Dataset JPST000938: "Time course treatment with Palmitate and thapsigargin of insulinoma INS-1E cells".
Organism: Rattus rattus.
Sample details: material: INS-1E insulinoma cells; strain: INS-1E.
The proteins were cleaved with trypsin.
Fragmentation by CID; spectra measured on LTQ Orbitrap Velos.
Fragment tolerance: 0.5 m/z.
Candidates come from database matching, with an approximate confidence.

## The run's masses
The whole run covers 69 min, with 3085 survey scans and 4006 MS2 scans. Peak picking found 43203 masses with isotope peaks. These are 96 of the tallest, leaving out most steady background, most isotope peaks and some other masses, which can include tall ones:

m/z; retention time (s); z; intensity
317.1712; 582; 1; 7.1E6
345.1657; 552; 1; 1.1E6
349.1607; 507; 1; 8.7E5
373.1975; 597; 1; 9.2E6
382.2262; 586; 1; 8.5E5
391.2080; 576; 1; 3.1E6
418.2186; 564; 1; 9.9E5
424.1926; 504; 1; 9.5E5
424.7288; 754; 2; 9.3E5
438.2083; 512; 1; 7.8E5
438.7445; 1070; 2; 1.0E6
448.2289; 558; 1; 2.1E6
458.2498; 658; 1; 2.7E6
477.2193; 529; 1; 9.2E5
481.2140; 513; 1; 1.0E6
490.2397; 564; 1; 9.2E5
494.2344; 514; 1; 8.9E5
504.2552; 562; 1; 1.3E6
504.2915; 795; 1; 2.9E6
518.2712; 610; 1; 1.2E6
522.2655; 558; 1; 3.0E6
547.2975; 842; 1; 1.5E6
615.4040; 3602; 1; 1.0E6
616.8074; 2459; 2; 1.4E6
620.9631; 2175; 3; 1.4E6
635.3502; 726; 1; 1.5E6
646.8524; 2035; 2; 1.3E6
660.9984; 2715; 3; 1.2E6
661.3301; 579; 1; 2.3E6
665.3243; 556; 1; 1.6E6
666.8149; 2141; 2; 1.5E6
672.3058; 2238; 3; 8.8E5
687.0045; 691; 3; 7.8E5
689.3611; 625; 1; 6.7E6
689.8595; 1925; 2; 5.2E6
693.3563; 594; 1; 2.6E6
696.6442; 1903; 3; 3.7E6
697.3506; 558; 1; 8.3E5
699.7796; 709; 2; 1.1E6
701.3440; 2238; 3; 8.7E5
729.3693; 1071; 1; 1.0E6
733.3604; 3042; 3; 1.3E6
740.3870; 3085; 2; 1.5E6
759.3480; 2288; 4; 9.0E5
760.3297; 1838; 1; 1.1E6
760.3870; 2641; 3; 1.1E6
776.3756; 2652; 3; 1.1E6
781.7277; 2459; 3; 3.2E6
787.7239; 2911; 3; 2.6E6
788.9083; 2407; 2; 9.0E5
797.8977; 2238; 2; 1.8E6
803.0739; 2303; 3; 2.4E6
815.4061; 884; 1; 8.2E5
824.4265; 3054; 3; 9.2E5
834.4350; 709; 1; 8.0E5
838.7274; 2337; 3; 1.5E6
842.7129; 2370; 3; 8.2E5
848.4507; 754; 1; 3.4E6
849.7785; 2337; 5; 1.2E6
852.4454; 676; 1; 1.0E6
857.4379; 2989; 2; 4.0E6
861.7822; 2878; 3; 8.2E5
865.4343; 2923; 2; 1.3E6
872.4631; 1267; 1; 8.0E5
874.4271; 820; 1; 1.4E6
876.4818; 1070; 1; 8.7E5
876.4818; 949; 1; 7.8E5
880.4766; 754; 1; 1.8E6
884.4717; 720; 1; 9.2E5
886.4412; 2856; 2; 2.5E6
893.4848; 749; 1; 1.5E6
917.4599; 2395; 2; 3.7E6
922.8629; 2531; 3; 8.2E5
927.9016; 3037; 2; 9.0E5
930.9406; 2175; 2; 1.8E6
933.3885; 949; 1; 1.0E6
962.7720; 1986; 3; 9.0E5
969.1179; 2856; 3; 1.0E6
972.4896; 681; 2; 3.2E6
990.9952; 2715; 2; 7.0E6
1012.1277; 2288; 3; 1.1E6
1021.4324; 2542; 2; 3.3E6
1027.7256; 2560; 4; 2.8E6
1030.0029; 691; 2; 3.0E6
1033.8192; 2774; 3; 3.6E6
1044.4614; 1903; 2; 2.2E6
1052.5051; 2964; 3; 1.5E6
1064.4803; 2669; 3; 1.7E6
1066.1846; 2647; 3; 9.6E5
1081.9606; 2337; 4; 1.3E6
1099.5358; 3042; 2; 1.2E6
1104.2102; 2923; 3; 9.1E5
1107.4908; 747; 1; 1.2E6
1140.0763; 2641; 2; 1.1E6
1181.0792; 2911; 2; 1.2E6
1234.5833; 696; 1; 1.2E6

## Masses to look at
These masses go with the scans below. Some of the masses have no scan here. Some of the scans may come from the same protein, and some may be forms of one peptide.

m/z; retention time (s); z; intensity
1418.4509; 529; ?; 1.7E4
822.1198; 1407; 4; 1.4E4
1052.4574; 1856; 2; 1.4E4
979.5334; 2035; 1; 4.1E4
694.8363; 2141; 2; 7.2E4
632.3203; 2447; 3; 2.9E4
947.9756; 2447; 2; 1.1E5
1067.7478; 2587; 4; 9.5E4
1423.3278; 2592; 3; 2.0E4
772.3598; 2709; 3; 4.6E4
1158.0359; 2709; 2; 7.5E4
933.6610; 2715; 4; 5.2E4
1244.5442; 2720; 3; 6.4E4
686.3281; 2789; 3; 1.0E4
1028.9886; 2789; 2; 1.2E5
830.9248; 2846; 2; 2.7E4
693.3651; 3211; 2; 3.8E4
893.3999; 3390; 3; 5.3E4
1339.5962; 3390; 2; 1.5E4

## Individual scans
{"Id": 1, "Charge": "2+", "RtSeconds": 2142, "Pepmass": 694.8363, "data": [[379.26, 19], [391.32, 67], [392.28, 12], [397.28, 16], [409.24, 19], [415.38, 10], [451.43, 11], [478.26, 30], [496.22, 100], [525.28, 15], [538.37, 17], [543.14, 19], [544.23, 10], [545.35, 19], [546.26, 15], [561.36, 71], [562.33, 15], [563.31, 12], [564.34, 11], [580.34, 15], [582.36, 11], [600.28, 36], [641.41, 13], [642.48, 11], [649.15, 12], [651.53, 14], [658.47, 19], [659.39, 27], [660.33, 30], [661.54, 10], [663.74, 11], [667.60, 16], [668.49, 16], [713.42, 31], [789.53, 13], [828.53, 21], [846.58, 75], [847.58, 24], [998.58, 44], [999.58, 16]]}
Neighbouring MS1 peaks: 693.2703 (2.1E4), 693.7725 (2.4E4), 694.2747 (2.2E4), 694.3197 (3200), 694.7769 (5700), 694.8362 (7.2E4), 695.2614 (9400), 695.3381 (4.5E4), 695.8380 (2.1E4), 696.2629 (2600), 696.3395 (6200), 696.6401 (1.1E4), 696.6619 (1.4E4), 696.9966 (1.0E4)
Assigned peaks: none
Matches: unknown

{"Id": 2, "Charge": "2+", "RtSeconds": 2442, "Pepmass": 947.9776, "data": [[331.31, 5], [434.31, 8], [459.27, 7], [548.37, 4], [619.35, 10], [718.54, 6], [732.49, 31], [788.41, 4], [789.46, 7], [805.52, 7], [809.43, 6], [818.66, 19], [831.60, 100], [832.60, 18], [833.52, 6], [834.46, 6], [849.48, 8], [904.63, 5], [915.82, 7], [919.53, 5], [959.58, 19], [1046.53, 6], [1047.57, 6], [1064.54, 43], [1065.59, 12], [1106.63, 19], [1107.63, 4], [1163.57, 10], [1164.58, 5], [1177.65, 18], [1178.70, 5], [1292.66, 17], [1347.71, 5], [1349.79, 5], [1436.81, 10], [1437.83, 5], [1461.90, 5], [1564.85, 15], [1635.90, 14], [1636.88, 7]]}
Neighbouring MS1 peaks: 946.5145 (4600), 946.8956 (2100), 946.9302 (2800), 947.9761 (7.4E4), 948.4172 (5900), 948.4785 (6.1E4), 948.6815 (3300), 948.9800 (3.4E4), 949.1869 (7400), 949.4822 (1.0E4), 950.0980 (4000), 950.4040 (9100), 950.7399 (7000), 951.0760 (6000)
Assigned peaks: y3 (331.31) | y4 (459.27) | y7 (718.54) | y8 (789.46) | y10 (1064.54) | y11 (1163.57) | y13 (1347.71) | y14 (1461.90) | b1 (434.31) | b2 (548.37) | b3 (619.35) | b4 (732.49) | b5 (831.60) | b6 (959.58) | b7 (1106.63) | b8 (1177.65) | b9 (1292.66) | b10 (1349.79) | b11 (1436.81) | b12 (1564.85) | b13 (1635.90) | y9-17 (919.53) | y10-18 (1046.53) | b5 M+1 (832.60) | y10 M+1 (1065.59) | b7 M+1 (1107.63) | y11 M+1 (1164.58) | b8 M+1 (1178.70) | b11 M+1 (1437.83) | b13 M+1 (1636.88)
Matches:
1. (itraq8)-ENALVQM(ox)ADGSQAQL (very strong)

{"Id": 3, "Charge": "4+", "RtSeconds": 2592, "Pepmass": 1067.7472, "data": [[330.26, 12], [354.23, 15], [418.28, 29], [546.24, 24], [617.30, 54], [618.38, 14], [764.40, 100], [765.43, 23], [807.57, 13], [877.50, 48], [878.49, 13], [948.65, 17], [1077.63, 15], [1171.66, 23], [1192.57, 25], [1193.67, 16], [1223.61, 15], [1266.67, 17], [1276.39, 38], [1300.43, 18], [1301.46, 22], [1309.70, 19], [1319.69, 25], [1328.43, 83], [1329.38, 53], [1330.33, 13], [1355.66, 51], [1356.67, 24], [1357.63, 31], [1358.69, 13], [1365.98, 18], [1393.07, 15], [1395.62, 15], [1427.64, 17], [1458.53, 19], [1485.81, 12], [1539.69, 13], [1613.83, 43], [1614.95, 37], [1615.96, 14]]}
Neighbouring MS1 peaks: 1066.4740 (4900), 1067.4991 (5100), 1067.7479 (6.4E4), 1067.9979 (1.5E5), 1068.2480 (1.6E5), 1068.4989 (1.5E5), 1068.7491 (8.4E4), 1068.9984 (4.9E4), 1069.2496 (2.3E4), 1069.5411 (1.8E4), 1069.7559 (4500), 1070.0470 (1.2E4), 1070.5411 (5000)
Assigned peaks: y3 (418.28) | y4 (546.24) | y5 (617.30) | y6 (764.40) | y7 (877.50) | y8 (948.65) | y9 (1077.63) | y10 (1192.57) | y11 (1355.66) | y13 (1539.69) | y24^2 (1328.43) | y25^2 (1393.07) | b11 (1613.83) | b11^2 (807.57) | b21-18^2 or y31^3 (1276.39) | y5 M+1 (618.38) | y6 M+1 (765.43) | y7 M+1 (878.49) | y10 M+1 (1193.67) | b11 M+1 (1614.95)
Matches:
1. (ac)-AAEEPQQQK(itraq8)QEPLGSDSEGVNC(cam)LAYDEAIM(ox)AQQDR (strong)

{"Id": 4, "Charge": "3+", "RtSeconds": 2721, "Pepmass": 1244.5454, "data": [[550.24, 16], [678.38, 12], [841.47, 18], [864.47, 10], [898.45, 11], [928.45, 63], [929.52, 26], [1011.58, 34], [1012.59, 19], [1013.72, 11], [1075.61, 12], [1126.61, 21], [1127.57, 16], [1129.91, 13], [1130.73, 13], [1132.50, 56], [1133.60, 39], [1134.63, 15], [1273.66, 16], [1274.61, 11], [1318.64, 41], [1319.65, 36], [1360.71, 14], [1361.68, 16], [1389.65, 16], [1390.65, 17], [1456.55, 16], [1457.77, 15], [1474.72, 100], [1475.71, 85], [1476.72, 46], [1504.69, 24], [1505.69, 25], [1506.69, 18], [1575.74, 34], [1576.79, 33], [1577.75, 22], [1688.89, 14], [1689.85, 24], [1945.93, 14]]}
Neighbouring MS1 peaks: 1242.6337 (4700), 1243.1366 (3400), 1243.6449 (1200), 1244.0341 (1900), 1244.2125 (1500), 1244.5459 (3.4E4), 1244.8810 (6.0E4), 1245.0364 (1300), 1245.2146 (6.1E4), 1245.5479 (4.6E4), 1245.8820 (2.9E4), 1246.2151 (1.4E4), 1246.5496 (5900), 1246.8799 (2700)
Assigned peaks: y4 (550.24) | y5 (678.38) | y6 (841.47) | y7 (928.45) | y8 (1075.61) | y9 (1132.50) | y11 (1318.64) | y12 (1389.65) | y13 (1504.69) | y14 (1575.74) | y15 (1688.89) | y20^2 (1129.91) | b5 (898.45) | b6 (1011.58) | b7 (1126.61) | b8 (1273.66) | b9 (1360.71) | b10 (1474.72) | y7 M+1 (929.52) | b6 M+1 (1012.59) | b7 M+1 (1127.57) | y9 M+1 (1133.60) | b8 M+1 (1274.61) | y11 M+1 (1319.65) | b10 M+1 (1475.71) | y13 M+1 (1505.69) | y14 M+1 (1576.79)
Matches:
1. (itraq8)-SEFDDIDM(ox)SNPNC(cam)VVIADAGEGFSYQNM(ox)NR (very strong)

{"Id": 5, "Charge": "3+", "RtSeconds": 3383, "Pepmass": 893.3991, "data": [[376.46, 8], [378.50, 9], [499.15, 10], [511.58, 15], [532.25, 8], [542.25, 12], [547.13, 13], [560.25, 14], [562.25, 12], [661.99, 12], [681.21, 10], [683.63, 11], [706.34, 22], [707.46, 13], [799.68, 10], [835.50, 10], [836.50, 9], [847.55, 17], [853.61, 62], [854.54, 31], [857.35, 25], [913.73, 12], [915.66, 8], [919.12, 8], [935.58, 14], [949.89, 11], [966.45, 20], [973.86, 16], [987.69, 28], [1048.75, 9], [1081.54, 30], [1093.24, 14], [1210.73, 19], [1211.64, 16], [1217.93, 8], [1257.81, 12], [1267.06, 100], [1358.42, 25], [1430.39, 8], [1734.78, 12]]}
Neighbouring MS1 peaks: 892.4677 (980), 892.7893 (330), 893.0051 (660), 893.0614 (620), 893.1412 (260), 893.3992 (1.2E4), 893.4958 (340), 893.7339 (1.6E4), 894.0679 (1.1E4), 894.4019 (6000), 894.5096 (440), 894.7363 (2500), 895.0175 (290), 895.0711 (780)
Assigned peaks: y6 (706.34) | y7 (853.61) | y8 (966.45) | y9 (1081.54) | b1 (376.46) | b4 (683.63) | b7^2 (547.13) | b11^2 (799.68) | b12^2 (857.35) | b13^2 (913.73) | b19^2 (1267.06) | y7-18 (835.50) | b16-18^2 (1093.24) | b19-18^2 (1257.81) | y6 M+1 (707.46) | y7 M+1 (854.54)
Matches:
1. (itraq8)-AVHADFFNDFEDLFDDDDVQ (strong)

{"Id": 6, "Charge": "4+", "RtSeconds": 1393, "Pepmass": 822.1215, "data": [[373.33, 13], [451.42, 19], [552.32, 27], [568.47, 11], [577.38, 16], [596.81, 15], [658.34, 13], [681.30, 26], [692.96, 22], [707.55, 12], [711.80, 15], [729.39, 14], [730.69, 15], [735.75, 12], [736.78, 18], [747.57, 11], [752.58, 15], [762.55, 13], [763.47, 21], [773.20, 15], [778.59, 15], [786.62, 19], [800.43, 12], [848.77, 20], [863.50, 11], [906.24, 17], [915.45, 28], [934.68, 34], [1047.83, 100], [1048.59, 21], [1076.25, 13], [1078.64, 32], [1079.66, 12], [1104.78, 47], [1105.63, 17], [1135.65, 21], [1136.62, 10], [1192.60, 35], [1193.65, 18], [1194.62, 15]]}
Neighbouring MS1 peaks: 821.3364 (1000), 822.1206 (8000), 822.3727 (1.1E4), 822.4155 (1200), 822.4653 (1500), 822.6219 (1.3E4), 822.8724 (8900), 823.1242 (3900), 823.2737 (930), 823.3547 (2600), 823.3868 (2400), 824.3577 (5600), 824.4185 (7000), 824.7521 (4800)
Assigned peaks: y1 (451.42) | y2 (552.32) | y3 (681.30) | y4 (752.58) | y12^2 (848.77) | y13^2 (906.24) | y14^2 (934.68) | y16^2 (1047.83) | y17^2 (1076.25) | y18^2 (1104.78) | b4 (577.38) | b6 (763.47) | b9 (1078.64) | b10 (1135.65) | b11 (1192.60) | y5-17 (863.50) | b14-18^2 (729.39) | b9 M+1 (1079.66) | b10 M+1 (1136.62) | b11 M+1 (1193.65)
Matches:
1. (itraq8)-GSGAGEDEAGGPEGDPEEEEDSQAETK(itraq8) (very strong)

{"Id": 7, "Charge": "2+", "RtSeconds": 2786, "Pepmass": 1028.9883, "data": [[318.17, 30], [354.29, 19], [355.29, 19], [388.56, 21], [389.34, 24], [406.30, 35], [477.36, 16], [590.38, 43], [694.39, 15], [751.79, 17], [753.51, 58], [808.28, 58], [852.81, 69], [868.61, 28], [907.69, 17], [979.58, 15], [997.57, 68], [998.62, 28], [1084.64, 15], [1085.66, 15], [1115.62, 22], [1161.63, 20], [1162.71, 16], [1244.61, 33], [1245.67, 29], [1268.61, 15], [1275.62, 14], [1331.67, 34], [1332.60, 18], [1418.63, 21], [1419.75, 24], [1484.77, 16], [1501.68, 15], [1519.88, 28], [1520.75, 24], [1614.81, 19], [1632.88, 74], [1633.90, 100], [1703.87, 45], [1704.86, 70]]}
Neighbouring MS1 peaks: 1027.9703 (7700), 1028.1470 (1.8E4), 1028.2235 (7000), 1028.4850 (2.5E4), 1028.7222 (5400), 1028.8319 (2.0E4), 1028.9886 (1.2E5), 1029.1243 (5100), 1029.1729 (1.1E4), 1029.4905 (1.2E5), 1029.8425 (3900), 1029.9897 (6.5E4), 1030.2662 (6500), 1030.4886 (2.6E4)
Assigned peaks: y3 (354.29) | b1 (406.30) | b2 (477.36) | b3 (590.38) | b4 (753.51) | b5 (868.61) | b6 (997.57) | b7 (1084.64) | b8 (1244.61) | b9 (1331.67) | b10 (1418.63) | b11 (1519.88) | b12 (1632.88) | b13 (1703.87) | b6-18 (979.58) | b11-18 (1501.68) | b12-18 (1614.81) | b6 M+1 (998.62) | b8 M+1 (1245.67) | b9 M+1 (1332.60) | b11 M+1 (1520.75)
Matches:
1. (itraq8)-TALYDESC(cam)SSTLASTF (very strong)

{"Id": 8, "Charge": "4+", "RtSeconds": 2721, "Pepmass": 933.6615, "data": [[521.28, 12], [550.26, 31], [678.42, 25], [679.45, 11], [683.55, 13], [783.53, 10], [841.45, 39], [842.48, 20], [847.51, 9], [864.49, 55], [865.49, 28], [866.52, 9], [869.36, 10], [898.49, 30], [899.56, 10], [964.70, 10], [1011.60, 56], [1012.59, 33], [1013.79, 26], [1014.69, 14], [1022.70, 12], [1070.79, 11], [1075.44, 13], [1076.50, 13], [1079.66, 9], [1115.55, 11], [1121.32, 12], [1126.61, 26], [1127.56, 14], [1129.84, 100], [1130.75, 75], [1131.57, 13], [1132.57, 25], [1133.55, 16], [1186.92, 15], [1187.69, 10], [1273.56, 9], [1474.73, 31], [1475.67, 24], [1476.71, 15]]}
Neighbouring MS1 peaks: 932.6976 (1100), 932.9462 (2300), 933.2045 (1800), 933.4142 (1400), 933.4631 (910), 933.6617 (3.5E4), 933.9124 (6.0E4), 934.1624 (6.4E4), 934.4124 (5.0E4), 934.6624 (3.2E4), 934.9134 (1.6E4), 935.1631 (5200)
The same neutral mass as scan 4, at another charge and at about the same time. Shared peaks include that scan's b8, b10, y4, y5, y6, y8, y9 and y20^2.
Assigned peaks: y4 (550.26) | y5 (678.42) | y6 (841.45) | y8 (1075.44) | y9 (1132.57) | y20^2 (1129.84) | y21^2 (1186.92) | b2 (521.28) | b4 (783.53) | b5 (898.49) | b6 (1011.60) | b7 (1126.61) | b8 (1273.56) | b10 (1474.73) | b15^2 (1022.70) | y9-17 (1115.55) | y5 M+1 (679.45) | y6 M+1 (842.48) | b5 M+1 (899.56) | b6 M+1 (1012.59) | b7 M+1 (1127.56) | y9 M+1 (1133.55) | b10 M+1 (1475.67)
Matches:
1. (itraq8)-SEFDDIDM(ox)SNPNC(cam)VVIADAGEGFSYQNM(ox)NR (strong)

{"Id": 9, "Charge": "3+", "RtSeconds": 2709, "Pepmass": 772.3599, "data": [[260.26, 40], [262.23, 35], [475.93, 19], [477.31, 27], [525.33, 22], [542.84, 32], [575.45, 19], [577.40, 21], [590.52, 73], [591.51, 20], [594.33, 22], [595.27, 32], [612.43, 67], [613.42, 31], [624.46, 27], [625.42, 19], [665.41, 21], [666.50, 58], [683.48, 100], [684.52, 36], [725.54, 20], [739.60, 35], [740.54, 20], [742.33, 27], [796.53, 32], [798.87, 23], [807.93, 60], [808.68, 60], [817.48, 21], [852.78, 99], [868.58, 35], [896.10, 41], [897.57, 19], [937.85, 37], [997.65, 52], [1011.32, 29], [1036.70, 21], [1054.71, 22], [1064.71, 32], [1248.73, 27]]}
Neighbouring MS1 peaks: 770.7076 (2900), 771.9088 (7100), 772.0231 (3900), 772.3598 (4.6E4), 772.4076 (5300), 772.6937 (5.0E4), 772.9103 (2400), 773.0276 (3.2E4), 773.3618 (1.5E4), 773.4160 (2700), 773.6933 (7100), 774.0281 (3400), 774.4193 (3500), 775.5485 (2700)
Against scan 7, the neutral mass is about 258.10 Da heavier. The peaks in common include that scan's b2, b3, b5 and b6. Shifted by that mass: that scan's y3 to 612.43 (y6 here).
Assigned peaks: y5 (525.33) | y6 (612.43) | y7 (683.48) | y8 (796.53) | y9 (897.57) | b2 (477.31) | b3 (590.52) | b5 (868.58) | b6 (997.65) | b9^2 (666.50) | b13^2 (852.78) | b14^2 (896.10) | y6-18 (594.33) | y7-18 (665.41) | b12-18^2 (807.93) | b15-18^2 (937.85) | b16-18^2 (1011.32) | b17-18^2 (1054.71) | a4 (725.54) | b3 M+1 (591.51) | y6 M+1 (613.42) | y7 M+1 (684.52)
Matches:
1. (itraq8)-TALYDESC(cam)SSTLASTFSNG (very strong)

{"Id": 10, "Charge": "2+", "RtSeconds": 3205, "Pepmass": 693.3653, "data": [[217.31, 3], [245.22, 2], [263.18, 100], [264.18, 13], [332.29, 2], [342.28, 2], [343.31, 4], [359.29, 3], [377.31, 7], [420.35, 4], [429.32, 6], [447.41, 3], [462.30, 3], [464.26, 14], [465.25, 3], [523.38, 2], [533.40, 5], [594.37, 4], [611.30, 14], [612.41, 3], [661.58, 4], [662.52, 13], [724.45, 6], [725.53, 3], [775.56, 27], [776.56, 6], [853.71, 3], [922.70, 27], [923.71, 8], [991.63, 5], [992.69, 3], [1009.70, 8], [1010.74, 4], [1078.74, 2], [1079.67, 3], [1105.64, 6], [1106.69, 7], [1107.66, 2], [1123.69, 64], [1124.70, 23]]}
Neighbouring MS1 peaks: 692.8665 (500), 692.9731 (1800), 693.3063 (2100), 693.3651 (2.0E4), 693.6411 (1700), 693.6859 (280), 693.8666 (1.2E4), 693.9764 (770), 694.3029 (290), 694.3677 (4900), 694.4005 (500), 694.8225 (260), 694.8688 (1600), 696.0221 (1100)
Assigned peaks: y2 (263.18) | y3 (377.31) | y4 (464.26) | y5 (611.30) | y6 (724.45) | b1 (420.35) | b2 (533.40) | b3 (662.52) | b4 (775.56) | b5 (922.70) | b6 (1009.70) | b7 (1123.69) | y2-18 (245.22) | y3-18 (359.29) | y5-17 (594.37) | b6-18 (991.63) | b7-18 (1105.64) | b7-17 (1106.69) | y4 M+1 (465.25) | y5 M+1 (612.41) | y6 M+1 (725.53) | b4 M+1 (776.56) | b5 M+1 (923.71) | b6-18 M+1 (992.69) | b6 M+1 (1010.74) | b7-17 M+1 (1107.66) | b7 M+1 (1124.70)
Matches:
1. (itraq8)-DLELFSNPF (very strong)

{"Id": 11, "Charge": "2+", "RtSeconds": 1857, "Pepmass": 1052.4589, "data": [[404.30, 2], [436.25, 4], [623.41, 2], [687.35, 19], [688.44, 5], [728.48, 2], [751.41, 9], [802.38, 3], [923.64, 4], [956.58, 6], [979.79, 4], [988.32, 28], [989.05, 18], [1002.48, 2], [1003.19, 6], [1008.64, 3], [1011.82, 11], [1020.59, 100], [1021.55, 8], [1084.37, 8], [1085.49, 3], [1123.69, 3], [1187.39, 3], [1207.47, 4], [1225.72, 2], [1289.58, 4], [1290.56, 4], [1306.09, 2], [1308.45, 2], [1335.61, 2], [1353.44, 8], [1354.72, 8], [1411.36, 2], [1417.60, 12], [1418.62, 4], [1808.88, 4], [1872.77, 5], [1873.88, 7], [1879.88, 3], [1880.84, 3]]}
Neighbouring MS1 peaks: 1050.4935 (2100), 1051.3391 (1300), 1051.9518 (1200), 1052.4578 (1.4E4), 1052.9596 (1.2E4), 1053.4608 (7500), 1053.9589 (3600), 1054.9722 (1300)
Assigned peaks: y7 (687.35) | y8 (802.38) | y10 (1020.59) | b7 (1084.37) | b10 (1417.60) | b15 (1872.77) | y10-18 (1002.48) | y7 M+1 (688.44) | y10 M+1 (1021.55) | b7 M+1 (1085.49) | b10 M+1 (1418.62) | b15 M+1 (1873.88)
Matches:
1. (itraq8)-DAEDAM(diox)DAM(ox)DGAVLDGR (very weak)

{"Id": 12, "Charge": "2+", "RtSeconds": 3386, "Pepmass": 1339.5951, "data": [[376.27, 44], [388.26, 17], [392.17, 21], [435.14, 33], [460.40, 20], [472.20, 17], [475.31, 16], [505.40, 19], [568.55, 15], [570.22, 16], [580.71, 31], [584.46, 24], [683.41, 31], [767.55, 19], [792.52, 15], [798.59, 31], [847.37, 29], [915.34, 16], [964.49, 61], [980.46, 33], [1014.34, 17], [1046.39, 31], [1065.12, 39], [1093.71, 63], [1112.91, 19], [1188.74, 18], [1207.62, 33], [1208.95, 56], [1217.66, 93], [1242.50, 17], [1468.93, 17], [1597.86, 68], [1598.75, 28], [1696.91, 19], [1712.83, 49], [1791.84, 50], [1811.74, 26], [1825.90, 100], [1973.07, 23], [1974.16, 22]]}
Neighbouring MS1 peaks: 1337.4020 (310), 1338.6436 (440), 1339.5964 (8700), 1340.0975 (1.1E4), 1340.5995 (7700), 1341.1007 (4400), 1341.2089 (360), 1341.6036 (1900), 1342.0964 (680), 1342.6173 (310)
Assigned peaks: b1 (376.27) | b2 (475.31) | b4 (683.41) | b5 (798.59) | b10 (1468.93) | b11 (1597.86) | b12 (1712.83) | b13 (1825.90) | b14 (1973.07) | b8-18 (1188.74) | a3 (584.46) | b11 M+1 (1598.75) | b14 M+1 (1974.16)
Matches:
1. (itraq8)-AVHADFFNDFEDLFDDDDVQ (strong)

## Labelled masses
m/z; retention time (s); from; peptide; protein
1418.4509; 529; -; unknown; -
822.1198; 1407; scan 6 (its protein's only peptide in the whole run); (itraq8)-GSGAGEDEAGGPEGDPEEEEDSQAETK(itraq8); Tacc1 (rests on one peptide)
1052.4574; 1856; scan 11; (itraq8)-DAEDAM(diox)DAM(ox)DGAVLDGR (only a guess); Srsf2, if the peptide is right
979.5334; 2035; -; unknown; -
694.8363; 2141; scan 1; unknown; -
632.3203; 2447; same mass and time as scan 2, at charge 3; (itraq8)-ENALVQM(ox)ADGSQAQL; Ptbp1
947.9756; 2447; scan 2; (itraq8)-ENALVQM(ox)ADGSQAQL; Ptbp1
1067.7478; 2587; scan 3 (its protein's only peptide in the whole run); (ac)-AAEEPQQQK(itraq8)QEPLGSDSEGVNC(cam)LAYDEAIM(ox)AQQDR; Otub1 (rests on one peptide)
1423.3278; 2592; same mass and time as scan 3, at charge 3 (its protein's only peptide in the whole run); (ac)-AAEEPQQQK(itraq8)QEPLGSDSEGVNC(cam)LAYDEAIM(ox)AQQDR; Otub1 (rests on one peptide)
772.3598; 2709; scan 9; (itraq8)-TALYDESC(cam)SSTLASTFSNG; Pcsk2
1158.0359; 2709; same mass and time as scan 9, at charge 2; (itraq8)-TALYDESC(cam)SSTLASTFSNG; Pcsk2
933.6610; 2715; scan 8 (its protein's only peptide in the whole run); (itraq8)-SEFDDIDM(ox)SNPNC(cam)VVIADAGEGFSYQNM(ox)NR; Lhpp (rests on one peptide)
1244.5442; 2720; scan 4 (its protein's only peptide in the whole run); (itraq8)-SEFDDIDM(ox)SNPNC(cam)VVIADAGEGFSYQNM(ox)NR; Lhpp (rests on one peptide)
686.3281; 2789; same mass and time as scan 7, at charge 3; (itraq8)-TALYDESC(cam)SSTLASTF; Pcsk2
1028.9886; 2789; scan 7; (itraq8)-TALYDESC(cam)SSTLASTF; Pcsk2
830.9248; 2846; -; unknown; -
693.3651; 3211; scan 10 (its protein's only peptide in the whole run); (itraq8)-DLELFSNPF; Epm2aip1 (rests on one peptide)
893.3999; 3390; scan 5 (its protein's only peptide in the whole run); (itraq8)-AVHADFFNDFEDLFDDDDVQ; Cops9 (rests on one peptide)
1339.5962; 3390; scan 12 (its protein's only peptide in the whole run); (itraq8)-AVHADFFNDFEDLFDDDDVQ; Cops9 (rests on one peptide)

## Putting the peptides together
- Scans 7 and 9: 2 peptides of Neuroendocrine convertase 2 (Pcsk2, P28841, Rattus norvegicus). These scans cover residues 339-357 of its 637 residues.